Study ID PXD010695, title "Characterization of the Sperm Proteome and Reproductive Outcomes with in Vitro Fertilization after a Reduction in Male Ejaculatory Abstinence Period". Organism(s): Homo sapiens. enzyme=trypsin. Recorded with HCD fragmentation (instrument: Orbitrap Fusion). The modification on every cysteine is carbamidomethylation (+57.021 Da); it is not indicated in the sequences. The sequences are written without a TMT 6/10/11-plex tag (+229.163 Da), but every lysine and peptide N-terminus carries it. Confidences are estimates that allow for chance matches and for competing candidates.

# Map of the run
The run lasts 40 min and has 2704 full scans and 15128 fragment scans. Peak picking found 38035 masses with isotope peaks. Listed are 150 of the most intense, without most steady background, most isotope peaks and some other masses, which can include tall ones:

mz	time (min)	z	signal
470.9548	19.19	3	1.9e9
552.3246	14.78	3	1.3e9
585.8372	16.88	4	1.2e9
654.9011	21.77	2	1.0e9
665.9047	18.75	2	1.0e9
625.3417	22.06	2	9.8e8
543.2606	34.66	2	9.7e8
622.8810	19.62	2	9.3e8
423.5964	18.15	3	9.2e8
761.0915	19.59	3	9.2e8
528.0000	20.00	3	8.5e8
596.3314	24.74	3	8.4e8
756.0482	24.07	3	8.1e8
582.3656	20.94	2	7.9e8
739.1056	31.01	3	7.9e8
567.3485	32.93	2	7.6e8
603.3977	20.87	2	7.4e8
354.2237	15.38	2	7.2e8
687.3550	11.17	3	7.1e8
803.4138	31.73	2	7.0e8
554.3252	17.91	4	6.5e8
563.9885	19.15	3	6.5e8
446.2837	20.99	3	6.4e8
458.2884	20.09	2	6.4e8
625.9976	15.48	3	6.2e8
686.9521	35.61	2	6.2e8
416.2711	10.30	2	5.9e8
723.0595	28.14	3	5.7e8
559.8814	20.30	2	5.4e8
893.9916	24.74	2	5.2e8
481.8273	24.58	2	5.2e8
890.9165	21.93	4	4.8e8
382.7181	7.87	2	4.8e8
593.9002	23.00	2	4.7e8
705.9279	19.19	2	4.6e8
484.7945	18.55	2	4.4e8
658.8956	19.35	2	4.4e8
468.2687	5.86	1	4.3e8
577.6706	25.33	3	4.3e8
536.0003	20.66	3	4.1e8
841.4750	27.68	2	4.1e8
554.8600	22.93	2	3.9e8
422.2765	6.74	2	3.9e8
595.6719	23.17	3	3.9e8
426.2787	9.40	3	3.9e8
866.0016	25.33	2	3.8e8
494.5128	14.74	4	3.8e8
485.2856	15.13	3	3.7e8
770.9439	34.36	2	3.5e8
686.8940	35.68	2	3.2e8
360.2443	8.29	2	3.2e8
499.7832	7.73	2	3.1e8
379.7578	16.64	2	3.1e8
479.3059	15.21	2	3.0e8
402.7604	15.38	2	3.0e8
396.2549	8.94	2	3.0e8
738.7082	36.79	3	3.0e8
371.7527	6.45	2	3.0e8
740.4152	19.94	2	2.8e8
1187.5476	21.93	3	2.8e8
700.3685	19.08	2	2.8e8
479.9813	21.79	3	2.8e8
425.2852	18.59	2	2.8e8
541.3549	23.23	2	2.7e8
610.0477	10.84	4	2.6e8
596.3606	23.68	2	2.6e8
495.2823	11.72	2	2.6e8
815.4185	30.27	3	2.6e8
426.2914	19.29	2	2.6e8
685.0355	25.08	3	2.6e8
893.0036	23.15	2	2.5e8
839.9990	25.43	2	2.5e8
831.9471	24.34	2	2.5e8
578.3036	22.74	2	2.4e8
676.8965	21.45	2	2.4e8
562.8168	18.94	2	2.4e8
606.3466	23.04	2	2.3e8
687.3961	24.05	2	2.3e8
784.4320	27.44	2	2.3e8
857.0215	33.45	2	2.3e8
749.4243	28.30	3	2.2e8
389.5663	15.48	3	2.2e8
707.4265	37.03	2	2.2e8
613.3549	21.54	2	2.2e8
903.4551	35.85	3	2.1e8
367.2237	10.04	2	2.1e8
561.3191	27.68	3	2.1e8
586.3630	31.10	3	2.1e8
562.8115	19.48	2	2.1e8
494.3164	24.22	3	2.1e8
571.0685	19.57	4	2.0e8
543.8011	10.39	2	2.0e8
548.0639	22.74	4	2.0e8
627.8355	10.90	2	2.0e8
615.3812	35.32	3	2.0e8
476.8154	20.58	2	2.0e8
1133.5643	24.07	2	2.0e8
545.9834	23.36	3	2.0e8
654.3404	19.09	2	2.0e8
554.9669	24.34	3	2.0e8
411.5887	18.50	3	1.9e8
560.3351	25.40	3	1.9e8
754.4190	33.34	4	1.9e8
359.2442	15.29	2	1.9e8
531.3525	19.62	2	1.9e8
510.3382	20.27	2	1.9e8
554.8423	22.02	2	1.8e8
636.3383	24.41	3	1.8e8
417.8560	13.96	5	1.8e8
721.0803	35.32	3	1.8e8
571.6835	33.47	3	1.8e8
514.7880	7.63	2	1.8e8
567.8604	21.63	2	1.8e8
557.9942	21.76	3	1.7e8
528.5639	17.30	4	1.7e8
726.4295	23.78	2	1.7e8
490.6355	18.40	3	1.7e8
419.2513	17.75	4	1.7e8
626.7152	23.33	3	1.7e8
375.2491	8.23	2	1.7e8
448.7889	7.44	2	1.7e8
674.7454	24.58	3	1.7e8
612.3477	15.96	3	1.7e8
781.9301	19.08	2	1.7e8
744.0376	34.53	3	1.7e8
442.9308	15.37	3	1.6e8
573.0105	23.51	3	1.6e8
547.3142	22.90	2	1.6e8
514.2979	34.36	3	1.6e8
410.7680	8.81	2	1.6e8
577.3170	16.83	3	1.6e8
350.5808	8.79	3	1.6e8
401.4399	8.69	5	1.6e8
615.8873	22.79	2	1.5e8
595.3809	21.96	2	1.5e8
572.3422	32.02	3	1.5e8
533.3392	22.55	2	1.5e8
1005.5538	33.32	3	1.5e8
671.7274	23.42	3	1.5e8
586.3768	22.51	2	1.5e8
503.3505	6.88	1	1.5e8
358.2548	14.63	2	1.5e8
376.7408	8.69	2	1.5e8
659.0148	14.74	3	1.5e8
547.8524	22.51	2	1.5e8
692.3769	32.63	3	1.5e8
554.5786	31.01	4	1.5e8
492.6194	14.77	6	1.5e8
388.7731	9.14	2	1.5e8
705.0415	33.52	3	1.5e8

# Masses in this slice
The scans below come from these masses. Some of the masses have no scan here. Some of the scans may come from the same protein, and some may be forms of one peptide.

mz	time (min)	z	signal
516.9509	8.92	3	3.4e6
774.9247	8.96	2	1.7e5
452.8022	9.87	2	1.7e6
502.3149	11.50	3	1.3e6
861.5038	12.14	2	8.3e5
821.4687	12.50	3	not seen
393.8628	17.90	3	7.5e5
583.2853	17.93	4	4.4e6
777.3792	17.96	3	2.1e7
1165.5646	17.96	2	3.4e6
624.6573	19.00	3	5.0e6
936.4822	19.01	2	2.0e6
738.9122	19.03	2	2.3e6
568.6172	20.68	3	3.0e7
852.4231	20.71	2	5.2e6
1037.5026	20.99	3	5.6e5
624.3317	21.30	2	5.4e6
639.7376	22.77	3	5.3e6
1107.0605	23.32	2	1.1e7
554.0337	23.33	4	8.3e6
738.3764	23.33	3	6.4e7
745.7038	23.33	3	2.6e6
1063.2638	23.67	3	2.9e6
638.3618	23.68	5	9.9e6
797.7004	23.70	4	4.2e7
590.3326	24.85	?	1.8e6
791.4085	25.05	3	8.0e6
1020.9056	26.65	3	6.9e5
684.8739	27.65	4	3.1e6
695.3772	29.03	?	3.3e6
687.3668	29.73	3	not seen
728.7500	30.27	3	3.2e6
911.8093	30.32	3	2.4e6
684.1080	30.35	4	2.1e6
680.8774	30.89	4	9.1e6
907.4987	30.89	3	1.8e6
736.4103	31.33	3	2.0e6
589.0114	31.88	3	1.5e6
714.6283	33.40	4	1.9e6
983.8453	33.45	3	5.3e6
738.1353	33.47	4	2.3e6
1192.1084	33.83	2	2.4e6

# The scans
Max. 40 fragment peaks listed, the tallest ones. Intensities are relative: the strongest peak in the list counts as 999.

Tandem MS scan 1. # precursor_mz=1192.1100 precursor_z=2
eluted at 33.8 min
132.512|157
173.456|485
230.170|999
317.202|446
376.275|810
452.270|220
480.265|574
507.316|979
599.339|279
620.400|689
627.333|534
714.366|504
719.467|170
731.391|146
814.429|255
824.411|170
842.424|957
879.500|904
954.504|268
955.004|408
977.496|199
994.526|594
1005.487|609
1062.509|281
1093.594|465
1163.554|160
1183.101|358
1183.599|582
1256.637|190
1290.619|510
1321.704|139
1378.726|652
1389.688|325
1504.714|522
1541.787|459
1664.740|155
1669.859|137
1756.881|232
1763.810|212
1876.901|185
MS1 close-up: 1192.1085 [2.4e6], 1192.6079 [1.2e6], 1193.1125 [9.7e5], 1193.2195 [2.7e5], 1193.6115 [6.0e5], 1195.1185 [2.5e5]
Peptide: SYFSQYGEVVDCVIMK
Estimated confidence: secure
Matched peaks: y1 = 376.275, y2 = 507.316, y3 = 620.400, y4 = 719.467, y5 = 879.500, y6 = 994.526, y7 = 1093.594, y9 = 1321.704, y10 = 1378.726, y11 = 1541.787, y12 = 1669.859, y13 = 1756.881, b1 = 317.202, b2 = 480.265, b3 = 627.333, b4 = 714.366, b5 = 842.424, b6 = 1005.487, b7 = 1062.509, b9 = 1290.619, b10 = 1389.688, b11 = 1504.714, b12 = 1664.740, b13 = 1763.810, b14 = 1876.901, y6-17 = 977.496, b5-18 = 824.411, a2 = 452.270, a3 = 599.339, a5 = 814.429, precursor-18(2+) = 1183.101, precursor-17(2+) = 1183.599, intact tag = 230.170

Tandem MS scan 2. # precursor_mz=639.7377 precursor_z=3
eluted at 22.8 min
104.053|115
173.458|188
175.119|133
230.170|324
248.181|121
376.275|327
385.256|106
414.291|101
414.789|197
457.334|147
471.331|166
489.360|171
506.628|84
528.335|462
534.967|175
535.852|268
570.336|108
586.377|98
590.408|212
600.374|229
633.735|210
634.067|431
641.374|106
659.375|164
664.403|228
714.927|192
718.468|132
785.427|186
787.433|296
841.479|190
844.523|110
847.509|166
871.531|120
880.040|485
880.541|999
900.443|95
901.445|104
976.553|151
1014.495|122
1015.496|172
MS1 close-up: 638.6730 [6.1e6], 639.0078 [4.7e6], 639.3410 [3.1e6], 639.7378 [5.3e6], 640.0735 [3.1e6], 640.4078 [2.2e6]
Peptide: LKQIEEQTIK
Estimated confidence: secure
Matched peaks: y1 = 376.275, y2 = 489.360, y3 = 590.408, y4 = 718.468, y5 = 847.509, y6 = 976.553, b3(2+) = 414.789, b4(2+) = 471.331, b5(2+) = 535.852, b6(2+) = 600.374, b7(2+) = 664.403, b8(2+) = 714.927, precursor-18(3+) = 633.735, precursor-17(3+) = 634.067, intact tag = 230.170

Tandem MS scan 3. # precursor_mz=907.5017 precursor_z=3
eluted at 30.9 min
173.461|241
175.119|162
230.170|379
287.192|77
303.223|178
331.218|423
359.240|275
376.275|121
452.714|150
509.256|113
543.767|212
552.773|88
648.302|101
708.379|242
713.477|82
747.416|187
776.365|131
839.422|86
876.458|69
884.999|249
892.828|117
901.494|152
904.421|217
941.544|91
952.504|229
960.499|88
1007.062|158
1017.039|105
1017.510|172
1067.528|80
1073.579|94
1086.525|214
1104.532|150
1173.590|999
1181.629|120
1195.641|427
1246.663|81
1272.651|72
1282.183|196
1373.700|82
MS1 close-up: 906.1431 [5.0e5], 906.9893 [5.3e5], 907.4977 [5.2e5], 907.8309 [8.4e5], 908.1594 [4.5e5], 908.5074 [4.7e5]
Peptide: TPFLLSGTSYKDLMPHDLAR
Estimated confidence: secure
Matched peaks: y1 = 175.119, y3 = 359.240, y6 = 708.379, y7 = 839.422, y8 = 952.504, y9 = 1067.528, y15(2+) = 960.499, y16(2+) = 1017.039, y17(2+) = 1073.579, y19(2+) = 1195.641, b1 = 331.218, b12(2+) = 884.999, b13(2+) = 941.544, b14(2+) = 1007.062, b17(2+) = 1181.629, a1 = 303.223, precursor-18(3+) = 901.494, intact tag = 230.170

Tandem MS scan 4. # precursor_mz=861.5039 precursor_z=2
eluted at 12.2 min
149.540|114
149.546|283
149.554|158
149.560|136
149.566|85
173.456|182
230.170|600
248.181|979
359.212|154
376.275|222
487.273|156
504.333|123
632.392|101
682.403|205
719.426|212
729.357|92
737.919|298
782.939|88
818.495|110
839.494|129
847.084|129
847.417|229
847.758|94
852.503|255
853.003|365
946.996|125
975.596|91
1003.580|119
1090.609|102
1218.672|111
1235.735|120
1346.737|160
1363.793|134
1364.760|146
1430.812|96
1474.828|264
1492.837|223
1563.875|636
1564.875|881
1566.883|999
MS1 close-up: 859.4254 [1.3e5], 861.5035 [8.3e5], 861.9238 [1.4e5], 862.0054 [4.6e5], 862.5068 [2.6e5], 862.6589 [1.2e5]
Peptide: unidentified

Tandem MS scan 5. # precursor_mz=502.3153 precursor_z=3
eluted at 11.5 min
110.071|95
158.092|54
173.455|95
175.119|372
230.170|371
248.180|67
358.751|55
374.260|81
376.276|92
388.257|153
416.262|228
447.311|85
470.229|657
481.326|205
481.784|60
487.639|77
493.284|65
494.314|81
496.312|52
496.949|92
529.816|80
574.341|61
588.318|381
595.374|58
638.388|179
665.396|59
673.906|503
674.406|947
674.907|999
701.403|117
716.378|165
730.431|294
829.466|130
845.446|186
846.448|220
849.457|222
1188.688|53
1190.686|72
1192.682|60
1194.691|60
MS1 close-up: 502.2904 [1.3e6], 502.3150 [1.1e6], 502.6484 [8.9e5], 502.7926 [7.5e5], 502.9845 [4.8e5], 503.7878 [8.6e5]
Peptide: STKPGEAK
Estimated confidence: probable
Matched peaks: y1 = 376.276, y2 = 447.311, y5 = 730.431, b3(2+) = 388.257, b6(2+) = 529.816, precursor-18(3+) = 496.312, intact tag = 230.170

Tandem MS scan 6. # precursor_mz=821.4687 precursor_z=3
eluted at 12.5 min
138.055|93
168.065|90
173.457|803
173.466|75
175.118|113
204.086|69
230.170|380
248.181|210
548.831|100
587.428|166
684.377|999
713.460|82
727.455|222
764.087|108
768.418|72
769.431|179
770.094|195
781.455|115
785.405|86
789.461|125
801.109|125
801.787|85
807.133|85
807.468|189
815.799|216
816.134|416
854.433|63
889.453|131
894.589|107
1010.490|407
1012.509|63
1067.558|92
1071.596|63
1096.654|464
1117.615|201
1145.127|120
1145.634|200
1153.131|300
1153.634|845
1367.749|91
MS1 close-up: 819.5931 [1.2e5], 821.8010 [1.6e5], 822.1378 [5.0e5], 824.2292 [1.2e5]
Peptide: no peptide assigned

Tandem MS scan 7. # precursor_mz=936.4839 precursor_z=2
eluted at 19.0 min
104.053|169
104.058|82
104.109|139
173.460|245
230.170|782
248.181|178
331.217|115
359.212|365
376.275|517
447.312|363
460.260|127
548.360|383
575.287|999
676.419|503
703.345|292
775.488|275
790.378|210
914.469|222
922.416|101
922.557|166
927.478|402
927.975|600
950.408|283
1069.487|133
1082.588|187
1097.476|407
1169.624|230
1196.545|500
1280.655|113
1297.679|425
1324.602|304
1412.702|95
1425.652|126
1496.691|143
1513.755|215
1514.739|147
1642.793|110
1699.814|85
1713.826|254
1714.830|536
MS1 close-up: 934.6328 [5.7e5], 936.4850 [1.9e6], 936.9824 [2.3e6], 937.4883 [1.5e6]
Peptide: ETDQSCFVQTAK
Estimated confidence: secure
Matched peaks: y1 = 376.275, y2 = 447.312, y3 = 548.360, y4 = 676.419, y5 = 775.488, y6 = 922.557, y7 = 1082.588, y8 = 1169.624, y9 = 1297.679, y10 = 1412.702, y11 = 1513.755, b1 = 359.212, b2 = 460.260, b3 = 575.287, b4 = 703.345, b5 = 790.378, b6 = 950.408, b7 = 1097.476, b8 = 1196.545, b9 = 1324.602, b10 = 1425.652, b11 = 1496.691, y9-17 = 1280.655, a1 = 331.217, a6 = 922.416, a7 = 1069.487, precursor-18(2+) = 927.478, precursor-17(2+) = 927.975, intact tag = 230.170

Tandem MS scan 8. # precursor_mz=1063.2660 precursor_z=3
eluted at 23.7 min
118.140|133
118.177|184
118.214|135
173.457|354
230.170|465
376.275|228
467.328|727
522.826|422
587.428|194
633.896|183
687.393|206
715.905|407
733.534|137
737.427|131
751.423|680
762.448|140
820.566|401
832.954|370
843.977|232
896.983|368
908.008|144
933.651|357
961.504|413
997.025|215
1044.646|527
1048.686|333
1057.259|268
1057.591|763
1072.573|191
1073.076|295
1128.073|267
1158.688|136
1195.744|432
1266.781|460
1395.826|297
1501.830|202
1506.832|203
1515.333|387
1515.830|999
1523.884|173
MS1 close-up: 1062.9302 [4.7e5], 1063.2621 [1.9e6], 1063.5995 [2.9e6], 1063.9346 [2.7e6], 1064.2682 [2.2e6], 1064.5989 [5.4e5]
Peptide: KQTIDNSQGAYQEAFDISKK
Estimated confidence: secure
Matched peaks: y1 = 376.275, y2 = 733.534, y3 = 820.566, y4 = 933.651, y4(2+) = 467.328, y5 = 1048.686, y6 = 1195.744, y7 = 1266.781, y7(2+) = 633.896, y8 = 1395.826, y9 = 1523.884, y9(2+) = 762.448, y10(2+) = 843.977, y12(2+) = 908.008, y15(2+) = 1072.573, b1 = 587.428, b5 = 1044.646, b5(2+) = 522.826, b6 = 1158.688, b8(2+) = 687.393, b9(2+) = 715.905, b10 = 1501.830, b10(2+) = 751.423, b11(2+) = 832.954, b12(2+) = 896.983, b13(2+) = 961.504, b14(2+) = 997.025, b16(2+) = 1128.073, precursor-18(3+) = 1057.259, precursor-17(3+) = 1057.591, intact tag = 230.170, y15(2+) 13C = 1073.076

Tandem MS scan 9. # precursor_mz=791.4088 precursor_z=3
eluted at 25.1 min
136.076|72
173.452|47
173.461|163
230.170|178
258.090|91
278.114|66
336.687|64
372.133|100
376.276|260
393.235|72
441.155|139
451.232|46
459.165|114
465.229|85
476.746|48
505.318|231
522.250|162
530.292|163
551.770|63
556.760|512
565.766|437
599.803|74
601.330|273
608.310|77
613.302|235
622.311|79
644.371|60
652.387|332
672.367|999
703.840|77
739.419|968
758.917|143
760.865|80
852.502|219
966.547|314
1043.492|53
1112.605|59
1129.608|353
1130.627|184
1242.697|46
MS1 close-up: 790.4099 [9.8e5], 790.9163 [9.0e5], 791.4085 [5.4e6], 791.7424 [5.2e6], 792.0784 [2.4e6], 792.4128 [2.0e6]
Peptide: YHAAPCNSIYNISFEK
Estimated confidence: secure
Matched peaks: y1 = 376.276, y2 = 505.318, y3 = 652.387, y4 = 739.419, y5 = 852.502, y6 = 966.547, y7 = 1129.608, y8 = 1242.697, b1 = 393.235, b2 = 530.292, b3 = 601.330, b4 = 672.367, b4(2+) = 336.687, b6(2+) = 465.229, b7 = 1043.492, b7(2+) = 522.250, b8(2+) = 565.766, b9(2+) = 622.311, b10(2+) = 703.840, b11(2+) = 760.865, b8-18(2+) = 556.760, b9-18(2+) = 613.302, a4 = 644.371, internal PC = 258.090, internal YN = 278.114, internal PCN = 372.133, internal PCNS = 459.165, Y immonium = 136.076, intact tag = 230.170

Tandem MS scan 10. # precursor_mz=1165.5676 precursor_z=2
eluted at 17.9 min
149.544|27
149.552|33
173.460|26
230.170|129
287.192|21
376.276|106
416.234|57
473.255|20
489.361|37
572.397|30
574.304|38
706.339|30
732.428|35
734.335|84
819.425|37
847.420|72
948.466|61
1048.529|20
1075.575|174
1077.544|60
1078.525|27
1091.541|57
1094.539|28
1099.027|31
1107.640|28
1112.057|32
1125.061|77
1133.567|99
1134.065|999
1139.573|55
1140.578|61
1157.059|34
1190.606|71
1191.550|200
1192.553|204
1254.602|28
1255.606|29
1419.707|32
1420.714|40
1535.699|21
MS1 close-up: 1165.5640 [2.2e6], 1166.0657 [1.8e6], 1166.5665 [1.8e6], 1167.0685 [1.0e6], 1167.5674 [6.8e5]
Peptide: GEGTCITQN(+0.98)SQQCM(+15.99)LK
Estimated confidence: secure
Matched peaks: y1 = 376.276, y2 = 489.361, y7 = 1139.573, y8 = 1254.602, b1 = 287.192, b2 = 416.234, b3 = 473.255, b4 = 574.304, b5 = 734.335, b6 = 847.420, b7 = 948.466, b9 = 1191.550, y3-64 = 572.397, y4-64 = 732.428, y7-64 = 1075.575, y8-64 = 1190.606, y10-64 = 1419.707, a5 = 706.339, a6 = 819.425, precursor-64(2+) = 1133.567, precursor-17(2+) = 1157.059, intact tag = 230.170, y7 13C = 1140.578, b9 13C = 1192.553, y8 13C = 1255.606, y10-64 13C = 1420.714

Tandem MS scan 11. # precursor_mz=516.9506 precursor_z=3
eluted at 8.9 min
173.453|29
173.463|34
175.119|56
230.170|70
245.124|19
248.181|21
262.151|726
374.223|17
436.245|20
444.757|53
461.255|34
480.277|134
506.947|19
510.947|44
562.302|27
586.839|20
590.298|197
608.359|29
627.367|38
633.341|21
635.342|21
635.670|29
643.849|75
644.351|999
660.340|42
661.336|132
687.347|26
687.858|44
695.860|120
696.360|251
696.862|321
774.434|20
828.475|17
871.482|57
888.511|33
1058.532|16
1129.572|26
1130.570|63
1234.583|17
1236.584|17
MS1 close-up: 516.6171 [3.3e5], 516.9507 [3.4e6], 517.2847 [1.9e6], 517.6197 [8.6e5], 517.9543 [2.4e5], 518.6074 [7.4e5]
Peptide: GSSEAPGKDSR
Estimated confidence: secure
Matched peaks: y1 = 175.119, y2 = 262.151, y6 = 888.511, y6(2+) = 444.757, y7(2+) = 480.277, b2 = 374.223, b3 = 461.255, b4 = 590.298, b5 = 661.336, b8(2+) = 586.839, b9(2+) = 644.351, y2-17 = 245.124, y5-17 = 774.434, y6-17 = 871.482, y6-17(2+) = 436.245, b9-18(2+) = 635.342, a4 = 562.302, a5 = 633.341, precursor-18(3+) = 510.947, internal PGKD = 627.367, intact tag = 230.170

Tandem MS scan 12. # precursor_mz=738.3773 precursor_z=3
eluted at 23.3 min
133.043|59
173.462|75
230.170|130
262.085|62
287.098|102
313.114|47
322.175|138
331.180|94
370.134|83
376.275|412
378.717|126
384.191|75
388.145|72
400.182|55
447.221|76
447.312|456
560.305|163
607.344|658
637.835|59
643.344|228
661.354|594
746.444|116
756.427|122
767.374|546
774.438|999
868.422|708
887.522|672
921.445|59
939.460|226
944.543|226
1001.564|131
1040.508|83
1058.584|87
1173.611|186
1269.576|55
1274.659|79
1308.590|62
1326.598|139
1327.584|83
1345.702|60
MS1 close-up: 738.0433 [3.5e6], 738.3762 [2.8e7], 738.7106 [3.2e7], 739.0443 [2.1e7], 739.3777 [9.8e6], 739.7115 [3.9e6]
Peptide: GCITIIGGGDTATCCAK
Estimated confidence: secure
Matched peaks: y1 = 376.275, y2 = 447.312, y3 = 607.344, y4 = 767.374, y4(2+) = 384.191, y5 = 868.422, y6 = 939.460, y7 = 1040.508, y10 = 1269.576, y11 = 1326.598, b2 = 447.221, b3 = 560.305, b4 = 661.354, b5 = 774.438, b6 = 887.522, b7 = 944.543, b8 = 1001.564, b9 = 1058.584, b10 = 1173.611, b11 = 1274.659, b12 = 1345.702, y6-18 = 921.445, y11-18 = 1308.590, b4-18 = 643.344, b5-18 = 756.427, a5 = 746.444, internal TC = 262.085, internal GGGD = 287.098, C(cam) immonium = 133.043, intact tag = 230.170

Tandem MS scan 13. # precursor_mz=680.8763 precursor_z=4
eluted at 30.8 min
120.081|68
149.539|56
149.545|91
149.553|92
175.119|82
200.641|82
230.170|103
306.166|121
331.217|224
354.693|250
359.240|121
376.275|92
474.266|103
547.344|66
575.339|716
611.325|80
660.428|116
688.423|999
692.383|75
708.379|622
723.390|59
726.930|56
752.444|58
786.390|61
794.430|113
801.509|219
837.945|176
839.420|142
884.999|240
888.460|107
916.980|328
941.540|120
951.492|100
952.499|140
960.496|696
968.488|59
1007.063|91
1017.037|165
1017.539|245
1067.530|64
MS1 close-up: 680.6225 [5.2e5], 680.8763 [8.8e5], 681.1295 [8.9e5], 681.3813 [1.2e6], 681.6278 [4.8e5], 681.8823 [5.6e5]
Same neutral mass as scan 3, at another charge and at about the same time. Shared peaks include that scan's y1, y3, y6, y7, y8, y9, y15(2+) and y16(2+).
Peptide: TPFLLSGTSYKDLMPHDLAR
Estimated confidence: secure
Matched peaks: y1 = 175.119, y3 = 359.240, y4 = 474.266, y5 = 611.325, y5(2+) = 306.166, y6 = 708.379, y6(2+) = 354.693, y7 = 839.420, y8 = 952.499, y9 = 1067.530, y11(2+) = 794.430, y12(2+) = 837.945, y14(2+) = 916.980, y15(2+) = 960.496, y16(2+) = 1017.037, b1 = 331.217, b3 = 575.339, b4 = 688.423, b5 = 801.509, b12(2+) = 884.999, b13(2+) = 941.540, b14(2+) = 1007.063, y15-18(2+) = 951.492, a3 = 547.344, a4 = 660.428, internal SYKD = 723.390, F immonium = 120.081, intact tag = 230.170, y16(2+) 13C = 1017.539

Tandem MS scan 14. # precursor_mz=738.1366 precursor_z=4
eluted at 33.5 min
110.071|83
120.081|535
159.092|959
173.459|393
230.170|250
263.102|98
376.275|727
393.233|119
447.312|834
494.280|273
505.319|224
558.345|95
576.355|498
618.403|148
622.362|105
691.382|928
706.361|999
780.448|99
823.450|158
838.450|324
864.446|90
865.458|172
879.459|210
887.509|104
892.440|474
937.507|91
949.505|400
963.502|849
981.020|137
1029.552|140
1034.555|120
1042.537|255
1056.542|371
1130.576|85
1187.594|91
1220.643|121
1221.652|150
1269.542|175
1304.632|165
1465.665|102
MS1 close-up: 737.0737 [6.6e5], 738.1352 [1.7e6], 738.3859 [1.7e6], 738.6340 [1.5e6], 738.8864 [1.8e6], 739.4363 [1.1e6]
Peptide: YTPDWPSLDSRPLPAWFDEAK
Estimated confidence: secure
Matched peaks: y1 = 376.275, y2 = 447.312, y3 = 576.355, y4 = 691.382, y5 = 838.450, y12(2+) = 823.450, y14(2+) = 937.507, y15(2+) = 981.020, y16(2+) = 1029.552, b1 = 393.233, b2 = 494.280, b4 = 706.361, b5 = 892.440, b9 = 1304.632, b13(2+) = 879.459, b15(2+) = 963.502, b16(2+) = 1056.542, b18(2+) = 1187.594, y3-18 = 558.345, a5 = 864.446, internal FD = 263.102, F immonium = 120.081, W immonium = 159.092, intact tag = 230.170

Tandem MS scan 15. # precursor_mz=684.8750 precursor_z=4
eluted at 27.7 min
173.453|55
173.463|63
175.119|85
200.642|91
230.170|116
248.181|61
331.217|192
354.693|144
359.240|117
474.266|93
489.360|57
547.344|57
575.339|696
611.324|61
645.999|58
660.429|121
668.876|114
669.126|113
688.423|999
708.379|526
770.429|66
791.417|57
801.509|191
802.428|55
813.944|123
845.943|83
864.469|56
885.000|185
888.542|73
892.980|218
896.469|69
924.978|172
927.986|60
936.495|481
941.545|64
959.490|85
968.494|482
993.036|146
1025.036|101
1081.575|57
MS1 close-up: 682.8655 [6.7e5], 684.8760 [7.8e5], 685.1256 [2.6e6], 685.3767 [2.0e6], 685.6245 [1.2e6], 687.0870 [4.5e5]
Against scan 3, this peptide measures about 15.99 Da heavier. Recurring here: scan 3's b1, b12(2+), b13(2+), y1, y3 and y6. Shifted by that mass, divided by the ion's charge: that scan's y8 to 968.494, y16(2+) to 1025.036, y17(2+) to 1081.575.
Peptide: TPFLLSGTSYKDLM(+15.99)PHDLAR
Estimated confidence: secure
Matched peaks: y1 = 175.119, y3 = 359.240, y4 = 474.266, y5 = 611.324, y6 = 708.379, y6(2+) = 354.693, y8 = 968.494, y11(2+) = 802.428, y12(2+) = 845.943, y13(2+) = 896.469, y14(2+) = 924.978, y15(3+) = 645.999, y16(2+) = 1025.036, y17(2+) = 1081.575, b1 = 331.217, b3 = 575.339, b4 = 688.423, b5 = 801.509, b6 = 888.542, b12(2+) = 885.000, b13(2+) = 941.545, y7-64 = 791.417, y11-64(2+) = 770.429, y12-64(2+) = 813.944, y13-64(2+) = 864.469, y14-64(2+) = 892.980, y15-18(2+) = 959.490, y16-64(2+) = 993.036, a3 = 547.344, a4 = 660.429, precursor-64(4+) = 668.876, intact tag = 230.170, precursor-64(4+) 13C = 669.126

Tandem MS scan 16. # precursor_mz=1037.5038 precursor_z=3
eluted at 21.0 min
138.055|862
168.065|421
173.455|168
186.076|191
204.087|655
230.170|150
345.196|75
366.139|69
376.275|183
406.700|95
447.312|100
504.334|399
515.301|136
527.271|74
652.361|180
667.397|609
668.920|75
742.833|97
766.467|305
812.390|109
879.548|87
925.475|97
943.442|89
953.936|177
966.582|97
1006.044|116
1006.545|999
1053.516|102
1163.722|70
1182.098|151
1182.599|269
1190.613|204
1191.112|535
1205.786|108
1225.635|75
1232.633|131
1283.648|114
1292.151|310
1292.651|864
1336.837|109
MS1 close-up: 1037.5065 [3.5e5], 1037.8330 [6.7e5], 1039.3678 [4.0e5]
Peptide: DGIHCLQCN(+730.26)SSLVYGAK
Estimated confidence: probable
Matched peaks: y1 = 376.275, y2 = 447.312, y3 = 504.334, y4 = 667.397, y5 = 766.467, y6 = 879.548, y7 = 966.582, b1 = 345.196, b3 = 515.301, b4 = 652.361, b5 = 812.390, b5(2+) = 406.700, b6 = 925.475, b7(2+) = 527.271, HexNAc fragment = 138.055, HexNAc-2H2O = 168.065, HexNAc-H2O = 186.076, HexNAc = 204.087, HexHexNAc = 366.139, Y0(2+) = 1190.613, Y1(2+) = 1292.151, intact tag = 230.170, Y0(2+) 13C = 1191.112, Y1(2+) 13C = 1292.651

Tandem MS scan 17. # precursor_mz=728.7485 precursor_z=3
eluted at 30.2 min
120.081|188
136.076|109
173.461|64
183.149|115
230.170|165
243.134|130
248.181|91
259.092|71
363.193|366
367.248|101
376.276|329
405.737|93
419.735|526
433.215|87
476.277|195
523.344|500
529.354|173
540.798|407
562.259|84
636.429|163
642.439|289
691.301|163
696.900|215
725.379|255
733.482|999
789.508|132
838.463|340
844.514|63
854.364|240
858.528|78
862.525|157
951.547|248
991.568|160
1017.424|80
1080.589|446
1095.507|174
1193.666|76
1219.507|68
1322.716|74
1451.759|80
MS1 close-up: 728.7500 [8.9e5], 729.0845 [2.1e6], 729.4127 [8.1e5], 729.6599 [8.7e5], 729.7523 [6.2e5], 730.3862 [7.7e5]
Peptide: HTQELLEIEEPLFK
Estimated confidence: secure
Matched peaks: y1 = 376.276, y2 = 523.344, y3 = 636.429, y4 = 733.482, y4(2+) = 367.248, y5 = 862.525, y6 = 991.568, b4 = 725.379, b4(2+) = 363.193, b5 = 838.463, b5(2+) = 419.735, b6 = 951.547, b6(2+) = 476.277, b7 = 1080.589, b7(2+) = 540.798, b8 = 1193.666, b9 = 1322.716, b10 = 1451.759, y5-18 = 844.514, internal EL = 243.134, internal EE = 259.092, F immonium = 120.081, intact tag = 230.170

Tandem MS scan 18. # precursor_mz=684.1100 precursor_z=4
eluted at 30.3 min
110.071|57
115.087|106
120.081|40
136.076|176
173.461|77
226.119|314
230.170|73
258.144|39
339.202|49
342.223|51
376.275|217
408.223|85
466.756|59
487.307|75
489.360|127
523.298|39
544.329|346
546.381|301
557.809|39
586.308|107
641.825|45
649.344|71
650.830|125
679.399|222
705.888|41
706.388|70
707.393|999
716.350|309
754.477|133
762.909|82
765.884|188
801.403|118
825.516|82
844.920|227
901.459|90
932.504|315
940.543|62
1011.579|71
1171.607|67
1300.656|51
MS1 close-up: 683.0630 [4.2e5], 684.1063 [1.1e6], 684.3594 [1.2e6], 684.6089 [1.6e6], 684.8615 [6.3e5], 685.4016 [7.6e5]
Peptide: TGVGYPQLSAVMECADAAHGLK
Estimated confidence: secure
Matched peaks: y1 = 376.275, y2 = 489.360, y3 = 546.381, y4(2+) = 342.223, y5 = 754.477, y6 = 825.516, y7 = 940.543, y8 = 1011.579, y9 = 1171.607, y9(2+) = 586.308, y10 = 1300.656, y10(2+) = 650.830, y11(2+) = 716.350, y12(2+) = 765.884, y13(2+) = 801.403, y14(2+) = 844.920, y15(2+) = 901.459, b3 = 487.307, b4 = 544.329, b5 = 707.393, b7 = 932.504, y10-18(2+) = 641.825, a5 = 679.399, internal PQ = 226.119, internal SAV = 258.144, internal PQL = 339.202, H immonium = 110.071, Y immonium = 136.076, intact tag = 230.170

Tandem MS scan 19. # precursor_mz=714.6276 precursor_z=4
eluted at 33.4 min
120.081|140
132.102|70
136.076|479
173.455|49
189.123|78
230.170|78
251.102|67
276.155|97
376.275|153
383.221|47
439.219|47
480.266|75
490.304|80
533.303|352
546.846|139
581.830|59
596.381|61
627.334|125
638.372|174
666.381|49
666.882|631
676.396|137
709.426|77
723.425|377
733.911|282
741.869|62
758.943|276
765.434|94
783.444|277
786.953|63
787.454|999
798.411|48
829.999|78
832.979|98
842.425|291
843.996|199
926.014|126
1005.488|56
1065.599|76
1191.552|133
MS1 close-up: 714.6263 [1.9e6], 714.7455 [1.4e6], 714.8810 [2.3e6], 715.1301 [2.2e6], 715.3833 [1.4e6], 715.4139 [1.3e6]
Relative to scan 1, the neutral mass is about 472.28 Da heavier. The peaks in common include that scan's b2, b3, b5, b6 and y1.
Peptide: SYFSQYGEVVDCVIMKDK
Estimated confidence: secure
Matched peaks: y1 = 376.275, y4(2+) = 490.304, y5(2+) = 546.846, y6(2+) = 596.381, y7(2+) = 676.396, y8(2+) = 733.911, y9(2+) = 783.444, y10(2+) = 832.979, y12(2+) = 926.014, b2 = 480.266, b3 = 627.334, b5 = 842.425, b6 = 1005.488, b8 = 1191.552, F immonium = 120.081, Y immonium = 136.076, intact tag = 230.170

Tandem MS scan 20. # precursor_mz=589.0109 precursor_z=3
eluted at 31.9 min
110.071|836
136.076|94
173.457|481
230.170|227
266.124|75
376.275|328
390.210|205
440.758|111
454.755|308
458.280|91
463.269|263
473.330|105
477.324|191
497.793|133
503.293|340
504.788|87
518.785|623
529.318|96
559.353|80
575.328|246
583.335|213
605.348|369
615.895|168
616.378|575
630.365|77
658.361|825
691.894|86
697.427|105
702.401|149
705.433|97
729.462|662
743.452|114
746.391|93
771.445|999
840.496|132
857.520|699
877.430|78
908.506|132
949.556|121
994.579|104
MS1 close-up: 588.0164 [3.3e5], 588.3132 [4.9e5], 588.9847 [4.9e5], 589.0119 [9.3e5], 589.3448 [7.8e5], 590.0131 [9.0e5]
Peptide: VEAELHQLLLASGR
Estimated confidence: secure
Matched peaks: y4 = 390.210, y5 = 503.293, y6 = 616.378, y7 = 729.462, y8 = 857.520, y9 = 994.579, y9(2+) = 497.793, b2 = 458.280, b3 = 529.318, b4 = 658.361, b5 = 771.445, b6 = 908.506, b6(2+) = 454.755, b7(2+) = 518.785, b8(2+) = 575.328, y8-17 = 840.496, a4 = 630.365, a5 = 743.452, precursor-17(3+) = 583.335, internal HQ = 266.124, H immonium = 110.071, intact tag = 230.170

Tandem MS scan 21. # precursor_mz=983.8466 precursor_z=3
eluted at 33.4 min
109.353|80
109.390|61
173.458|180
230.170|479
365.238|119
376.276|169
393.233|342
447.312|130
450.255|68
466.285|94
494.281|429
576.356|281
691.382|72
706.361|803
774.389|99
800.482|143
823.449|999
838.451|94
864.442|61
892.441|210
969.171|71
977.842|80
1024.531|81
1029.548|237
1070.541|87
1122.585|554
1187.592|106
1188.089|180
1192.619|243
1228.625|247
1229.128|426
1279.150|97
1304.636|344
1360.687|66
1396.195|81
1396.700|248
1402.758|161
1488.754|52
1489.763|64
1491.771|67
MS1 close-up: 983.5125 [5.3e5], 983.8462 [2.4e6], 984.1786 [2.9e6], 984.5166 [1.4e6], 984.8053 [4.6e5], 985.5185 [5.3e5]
The same neutral mass as scan 14, at another charge and at about the same time. Recurring here: that scan's b18(2+), y1, y2, y3, y4, y5, y12(2+) and y16(2+).
Peptide: YTPDWPSLDSRPLPAWFDEAK
Estimated confidence: secure
Matched peaks: y1 = 376.276, y2 = 447.312, y3 = 576.356, y4 = 691.382, y5 = 838.451, y6 = 1024.531, y8 = 1192.619, y10 = 1402.758, y12(2+) = 823.449, y16(2+) = 1029.548, y17(2+) = 1122.585, y19(2+) = 1228.625, y20(2+) = 1279.150, b1 = 393.233, b2 = 494.281, b4 = 706.361, b5 = 892.441, b9 = 1304.636, b11(2+) = 774.389, b18(2+) = 1187.592, a1 = 365.238, a2 = 466.285, a5 = 864.442, precursor-18(3+) = 977.842, intact tag = 230.170, b18(2+) 13C = 1188.089, y19(2+) 13C = 1229.128

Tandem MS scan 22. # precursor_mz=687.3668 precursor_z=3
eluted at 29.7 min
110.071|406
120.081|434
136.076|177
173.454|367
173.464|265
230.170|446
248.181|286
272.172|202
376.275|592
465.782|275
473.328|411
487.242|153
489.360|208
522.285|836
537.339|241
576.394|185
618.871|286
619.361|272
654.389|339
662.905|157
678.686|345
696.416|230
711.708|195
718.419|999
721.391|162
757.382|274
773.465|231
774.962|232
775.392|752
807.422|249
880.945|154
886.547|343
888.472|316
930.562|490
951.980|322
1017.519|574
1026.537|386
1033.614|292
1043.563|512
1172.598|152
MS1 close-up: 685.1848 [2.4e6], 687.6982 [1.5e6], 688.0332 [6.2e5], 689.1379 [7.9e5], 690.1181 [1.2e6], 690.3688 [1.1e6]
Peptide: ASGWGSIEPEEFLRPR
Estimated confidence: favoured
Matched peaks: y2 = 272.172, y8 = 1043.563, y8(2+) = 522.285, y9 = 1172.598, b6 = 775.392, b7 = 888.472, b8 = 1017.519, y8-17 = 1026.537, b6-18 = 757.382, F immonium = 120.081, intact tag = 230.170

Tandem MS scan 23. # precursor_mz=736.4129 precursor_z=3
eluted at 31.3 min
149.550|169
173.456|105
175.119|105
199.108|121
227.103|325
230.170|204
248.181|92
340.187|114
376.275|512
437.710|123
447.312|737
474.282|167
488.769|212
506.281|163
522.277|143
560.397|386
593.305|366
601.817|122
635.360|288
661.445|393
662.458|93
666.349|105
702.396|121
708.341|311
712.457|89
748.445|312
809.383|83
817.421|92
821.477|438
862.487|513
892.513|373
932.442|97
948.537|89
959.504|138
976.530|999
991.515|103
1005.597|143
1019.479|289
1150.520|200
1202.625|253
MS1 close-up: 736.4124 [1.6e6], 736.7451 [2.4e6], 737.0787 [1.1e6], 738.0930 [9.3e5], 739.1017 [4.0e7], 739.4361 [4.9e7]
Peptide: YEILNNPELACTLAK
Estimated confidence: secure
Matched peaks: y1 = 376.275, y2 = 447.312, y3 = 560.397, y4 = 661.445, y5 = 821.477, y6 = 892.513, y7 = 1005.597, b2 = 522.277, b3 = 635.360, b4 = 748.445, b5 = 862.487, b6 = 976.530, b8 = 1202.625, b6-17 = 959.504, a6 = 948.537, internal PE-28 = 199.108, internal PE = 227.103, internal PEL = 340.187, intact tag = 230.170

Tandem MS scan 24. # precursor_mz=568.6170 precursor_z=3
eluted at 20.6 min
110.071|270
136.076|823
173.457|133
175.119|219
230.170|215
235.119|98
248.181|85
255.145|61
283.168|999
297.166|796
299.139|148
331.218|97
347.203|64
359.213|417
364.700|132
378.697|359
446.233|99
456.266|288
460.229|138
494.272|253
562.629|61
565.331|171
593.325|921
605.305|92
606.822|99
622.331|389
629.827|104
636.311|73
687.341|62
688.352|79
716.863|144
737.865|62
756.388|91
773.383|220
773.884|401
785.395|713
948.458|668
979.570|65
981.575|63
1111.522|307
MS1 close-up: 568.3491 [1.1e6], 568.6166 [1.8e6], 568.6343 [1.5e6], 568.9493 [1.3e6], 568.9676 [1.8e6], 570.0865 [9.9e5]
Peptide: EPHYYYQFTAR
Estimated confidence: secure
Matched peaks: y1 = 175.119, y3 = 347.203, y4 = 494.272, y5 = 622.331, y6 = 785.395, y7 = 948.458, y8 = 1111.522, b1 = 359.213, b2 = 456.266, b3 = 593.325, b3(2+) = 297.166, b4 = 756.388, b4(2+) = 378.697, b5(2+) = 460.229, y5-17 = 605.305, a1 = 331.218, a3 = 565.331, internal PH = 235.119, H immonium = 110.071, Y immonium = 136.076, intact tag = 230.170

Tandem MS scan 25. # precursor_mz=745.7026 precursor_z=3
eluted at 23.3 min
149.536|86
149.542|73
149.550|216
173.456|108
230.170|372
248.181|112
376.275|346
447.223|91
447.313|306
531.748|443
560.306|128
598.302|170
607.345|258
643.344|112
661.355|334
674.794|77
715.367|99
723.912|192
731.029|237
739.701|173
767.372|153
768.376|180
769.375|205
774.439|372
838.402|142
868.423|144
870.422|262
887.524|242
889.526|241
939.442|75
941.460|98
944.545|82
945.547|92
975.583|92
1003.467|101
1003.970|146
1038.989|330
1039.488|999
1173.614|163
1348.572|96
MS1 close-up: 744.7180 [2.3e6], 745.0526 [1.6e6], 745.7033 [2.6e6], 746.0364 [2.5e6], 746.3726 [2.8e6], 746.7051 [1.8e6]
Peptide: unknown

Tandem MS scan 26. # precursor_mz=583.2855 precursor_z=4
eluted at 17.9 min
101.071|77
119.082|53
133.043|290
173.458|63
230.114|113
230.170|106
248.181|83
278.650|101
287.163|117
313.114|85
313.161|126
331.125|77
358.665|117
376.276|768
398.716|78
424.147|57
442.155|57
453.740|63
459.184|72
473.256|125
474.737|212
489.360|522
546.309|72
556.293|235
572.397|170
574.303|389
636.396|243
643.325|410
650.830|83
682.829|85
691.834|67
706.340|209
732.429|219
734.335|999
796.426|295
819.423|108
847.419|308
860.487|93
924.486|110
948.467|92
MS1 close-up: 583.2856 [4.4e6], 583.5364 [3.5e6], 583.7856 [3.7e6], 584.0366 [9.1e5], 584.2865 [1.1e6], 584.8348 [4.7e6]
Same neutral mass as scan 10, in a different charge state and at about the same time. Shared peaks include scan 10's b3, b4, b5, b6, b7, y1 and y2.
Peptide: GEGTCITQN(+0.98)SQQCM(+15.99)LK
Estimated confidence: favoured
Other possibilities: GEGTCITQNSQ(+0.98)QCM(+15.99)LK - outside chance; GEGTCITQ(+0.98)NSQQCM(+15.99)LK - outside chance
Matched peaks, taking the likeliest candidate: y1 = 376.276, y2 = 489.360, y3 = 636.396, y4 = 796.426, y4(2+) = 398.716, y5 = 924.486, y9(2+) = 691.834, b3 = 473.256, b4 = 574.303, b5 = 734.335, b6 = 847.419, b7 = 948.467, y3-64 = 572.397, y4-64 = 732.429, y5-64 = 860.487, y9-18(2+) = 682.829, b4-18 = 556.293, a4 = 546.309, a5 = 706.340, a6 = 819.423, internal TQ = 230.114, internal QN(+0.98)S-18 = 313.114, internal QN(+0.98)S = 331.125, internal QN(+0.98)SQ = 459.184, Q immonium = 101.071, C(cam) immonium = 133.043, intact tag = 230.170

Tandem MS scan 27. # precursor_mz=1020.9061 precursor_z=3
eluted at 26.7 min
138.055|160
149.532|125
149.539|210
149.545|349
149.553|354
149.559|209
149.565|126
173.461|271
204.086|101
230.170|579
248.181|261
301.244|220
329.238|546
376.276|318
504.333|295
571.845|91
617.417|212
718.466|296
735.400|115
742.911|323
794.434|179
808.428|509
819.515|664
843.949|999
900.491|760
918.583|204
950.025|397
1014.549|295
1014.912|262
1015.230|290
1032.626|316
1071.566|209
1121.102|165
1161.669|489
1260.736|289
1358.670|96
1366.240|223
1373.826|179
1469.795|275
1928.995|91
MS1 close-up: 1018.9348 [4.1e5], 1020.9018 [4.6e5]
Peptide: VPEKTEGGNNMALVENVTTLQK picked at isotope +1
Estimated confidence: secure
Matched peaks: y1 = 376.276, y2 = 504.333, y3 = 617.417, y4 = 718.466, y5 = 819.515, y6 = 918.583, y7 = 1032.626, y8 = 1161.669, y9 = 1260.736, y10 = 1373.826, y21(2+) = 1366.240, b1 = 329.238, b6(2+) = 571.845, b10(2+) = 742.911, b11(2+) = 808.428, b12(2+) = 843.949, b13(2+) = 900.491, b14(2+) = 950.025, b15(2+) = 1014.549, b16(2+) = 1071.566, b17(2+) = 1121.102, a1 = 301.244, intact tag = 230.170

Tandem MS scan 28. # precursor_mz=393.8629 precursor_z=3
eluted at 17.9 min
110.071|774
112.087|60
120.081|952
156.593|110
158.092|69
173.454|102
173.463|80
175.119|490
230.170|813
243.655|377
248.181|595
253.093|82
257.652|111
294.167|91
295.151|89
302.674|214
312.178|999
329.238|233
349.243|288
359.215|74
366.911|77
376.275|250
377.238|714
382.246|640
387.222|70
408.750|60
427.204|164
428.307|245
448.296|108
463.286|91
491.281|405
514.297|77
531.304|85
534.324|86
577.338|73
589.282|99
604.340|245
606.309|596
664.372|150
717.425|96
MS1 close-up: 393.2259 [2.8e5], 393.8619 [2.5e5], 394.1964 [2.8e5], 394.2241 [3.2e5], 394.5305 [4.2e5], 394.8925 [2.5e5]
Peptide: FNDFDHR
Estimated confidence: secure
Matched peaks: y1 = 175.119, y2 = 312.178, y2(2+) = 156.593, y3 = 427.204, b1 = 377.238, b2 = 491.281, b3 = 606.309, y1-17 = 158.092, y2-18 = 294.167, y2-17 = 295.151, b3-17 = 589.282, a1 = 349.243, a2 = 463.286, internal DH = 253.093, H immonium = 110.071, R-17 immonium = 112.087, F immonium = 120.081, intact tag = 230.170

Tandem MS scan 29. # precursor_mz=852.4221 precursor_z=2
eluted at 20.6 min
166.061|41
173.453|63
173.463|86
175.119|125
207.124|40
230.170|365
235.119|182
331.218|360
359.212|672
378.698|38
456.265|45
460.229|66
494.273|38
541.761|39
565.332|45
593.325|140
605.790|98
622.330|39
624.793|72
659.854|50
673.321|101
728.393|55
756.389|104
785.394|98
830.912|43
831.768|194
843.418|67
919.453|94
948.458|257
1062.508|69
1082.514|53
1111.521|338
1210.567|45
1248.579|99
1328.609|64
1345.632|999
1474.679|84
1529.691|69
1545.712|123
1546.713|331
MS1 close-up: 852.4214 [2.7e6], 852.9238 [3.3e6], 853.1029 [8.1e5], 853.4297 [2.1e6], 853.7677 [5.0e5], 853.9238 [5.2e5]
The same neutral mass as scan 24, in a different charge state and at about the same time. Recurring here: scan 24's b4, b5(2+), y1, y4, y5, y6, y7 and y8.
Peptide: EPHYYYQFTAR
Estimated confidence: secure
Matched peaks: y1 = 175.119, y4 = 494.273, y5 = 622.330, y6 = 785.394, y7 = 948.458, y8 = 1111.521, y9 = 1248.579, y9(2+) = 624.793, y10 = 1345.632, y10(2+) = 673.321, b1 = 359.212, b2 = 456.265, b3 = 593.325, b4 = 756.389, b5 = 919.453, b5(2+) = 460.229, b6 = 1082.514, b6(2+) = 541.761, b7 = 1210.567, b7(2+) = 605.790, y10-17 = 1328.609, a1 = 331.218, a3 = 565.332, a4 = 728.393, precursor-18(2+) = 843.418, internal PH-28 = 207.124, internal PH = 235.119, intact tag = 230.170

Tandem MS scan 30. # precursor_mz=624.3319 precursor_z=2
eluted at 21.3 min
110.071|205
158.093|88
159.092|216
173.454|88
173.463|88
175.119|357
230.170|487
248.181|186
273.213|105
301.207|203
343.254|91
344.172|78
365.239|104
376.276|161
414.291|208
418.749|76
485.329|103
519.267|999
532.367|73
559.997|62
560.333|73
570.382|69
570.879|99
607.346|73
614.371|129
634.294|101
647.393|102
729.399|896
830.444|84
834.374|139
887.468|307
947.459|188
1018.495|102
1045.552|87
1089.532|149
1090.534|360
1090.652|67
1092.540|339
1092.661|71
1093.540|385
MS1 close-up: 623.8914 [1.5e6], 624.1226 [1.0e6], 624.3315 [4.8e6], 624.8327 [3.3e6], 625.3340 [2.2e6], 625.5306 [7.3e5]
Peptide: ALAEDTGWR
Estimated confidence: secure
Matched peaks: y1 = 175.119, y4 = 519.267, y5 = 634.294, y7 = 834.374, y8 = 947.459, b1 = 301.207, b2 = 414.291, b3 = 485.329, b4 = 614.371, b5 = 729.399, b6 = 830.444, b7 = 887.468, y1-17 = 158.093, y2-17 = 344.172, a1 = 273.213, W immonium = 159.092, intact tag = 230.170

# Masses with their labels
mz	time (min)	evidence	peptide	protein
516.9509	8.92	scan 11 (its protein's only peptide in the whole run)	GSSEAPGKDSR	MROH7 (rests on one peptide)
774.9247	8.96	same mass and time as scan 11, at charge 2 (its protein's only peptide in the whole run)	GSSEAPGKDSR	MROH7 (rests on one peptide)
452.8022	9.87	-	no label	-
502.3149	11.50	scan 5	STKPGEAK	FBXO36
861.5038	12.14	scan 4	no label	-
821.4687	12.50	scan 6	no label	-
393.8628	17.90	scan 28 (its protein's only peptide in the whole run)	FNDFDHR	SLTM (rests on one peptide)
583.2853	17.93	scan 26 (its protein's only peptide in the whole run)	GEGTCITQN(+0.98)SQQCM(+15.99)LK (site uncertain)	ACRV1 (rests on one peptide)
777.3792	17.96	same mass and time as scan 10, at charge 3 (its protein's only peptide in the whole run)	GEGTCITQN(+0.98)SQQCM(+15.99)LK	ACRV1 (rests on one peptide)
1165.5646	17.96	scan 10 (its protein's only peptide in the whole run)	GEGTCITQN(+0.98)SQQCM(+15.99)LK	ACRV1 (rests on one peptide)
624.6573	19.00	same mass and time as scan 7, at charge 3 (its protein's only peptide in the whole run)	ETDQSCFVQTAK	TRIM36 (rests on one peptide)
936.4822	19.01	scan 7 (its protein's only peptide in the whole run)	ETDQSCFVQTAK	TRIM36 (rests on one peptide)
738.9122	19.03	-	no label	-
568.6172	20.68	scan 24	EPHYYYQFTAR	ZPBP
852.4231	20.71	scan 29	EPHYYYQFTAR	ZPBP
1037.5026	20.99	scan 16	DGIHCLQCN(+730.26)SSLVYGAK	ZPBP
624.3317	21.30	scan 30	ALAEDTGWR	FBXO36
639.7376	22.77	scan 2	LKQIEEQTIK	RDX
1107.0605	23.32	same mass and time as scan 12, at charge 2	GCITIIGGGDTATCCAK	PGK1
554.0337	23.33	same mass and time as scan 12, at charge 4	GCITIIGGGDTATCCAK	PGK1
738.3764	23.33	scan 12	GCITIIGGGDTATCCAK	PGK1
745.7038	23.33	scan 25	no label	-
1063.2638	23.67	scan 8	KQTIDNSQGAYQEAFDISKK	YWHAQ
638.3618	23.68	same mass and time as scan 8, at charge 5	KQTIDNSQGAYQEAFDISKK	YWHAQ
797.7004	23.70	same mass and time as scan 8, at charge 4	KQTIDNSQGAYQEAFDISKK	YWHAQ
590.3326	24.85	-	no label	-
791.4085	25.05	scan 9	YHAAPCNSIYNISFEK	ZPBP
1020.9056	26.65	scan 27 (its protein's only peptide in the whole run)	VPEKTEGGNNMALVENVTTLQK picked at isotope +1	MROH7 (rests on one peptide)
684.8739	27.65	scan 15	TPFLLSGTSYKDLM(+15.99)PHDLAR	HADHB
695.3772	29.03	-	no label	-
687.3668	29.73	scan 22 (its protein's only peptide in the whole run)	ASGWGSIEPEEFLRPR (uncertain)	KLK2, if the peptide is right (rests on one peptide)
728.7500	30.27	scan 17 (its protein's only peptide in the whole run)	HTQELLEIEEPLFK	SAMD15 (rests on one peptide)
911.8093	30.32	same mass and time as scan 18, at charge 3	TGVGYPQLSAVMECADAAHGLK	GMPR2
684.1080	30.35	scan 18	TGVGYPQLSAVMECADAAHGLK	GMPR2
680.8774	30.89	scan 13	TPFLLSGTSYKDLMPHDLAR	HADHB
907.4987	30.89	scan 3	TPFLLSGTSYKDLMPHDLAR	HADHB
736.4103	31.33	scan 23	YEILNNPELACTLAK	YWHAQ
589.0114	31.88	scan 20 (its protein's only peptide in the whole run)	VEAELHQLLLASGR	LRRC14 (rests on one peptide)
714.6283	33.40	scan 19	SYFSQYGEVVDCVIMKDK	DAZAP1
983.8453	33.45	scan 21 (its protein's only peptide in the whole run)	YTPDWPSLDSRPLPAWFDEAK	FUCA1 (rests on one peptide)
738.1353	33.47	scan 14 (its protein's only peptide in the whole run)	YTPDWPSLDSRPLPAWFDEAK	FUCA1 (rests on one peptide)
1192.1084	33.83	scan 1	SYFSQYGEVVDCVIMK	DAZAP1

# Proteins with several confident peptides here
- Scans 1 and 19: 2 peptides of DAZ-associated protein 1 (DAZAP1, Q96EP5). These scans cover residues 28-45 of its 407 residues.
- Scans 5 and 30: 2 peptides of F-box only protein 36 (FBXO36, Q8NEA4). These scans cover residues 48-55 and 151-159 of its 188 residues.
- Scans 8 and 23: 2 peptides of 14-3-3 protein theta (YWHAQ, P27348). These scans cover residues 139-158 and 179-193 of its 245 residues.
- Scans 9, 16, 24 and 29: 3 peptides of Zona pellucida-binding protein 1 (ZPBP, Q9BS86). These scans cover residues 166-192 and 332-348 of its 351 residues.
- Scans 11 and 27: 2 peptides of Maestro heat-like repeat-containing protein family member 7 (MROH7, Q68CQ1). These scans cover residues 423-444 and 707-717 of its 1323 residues.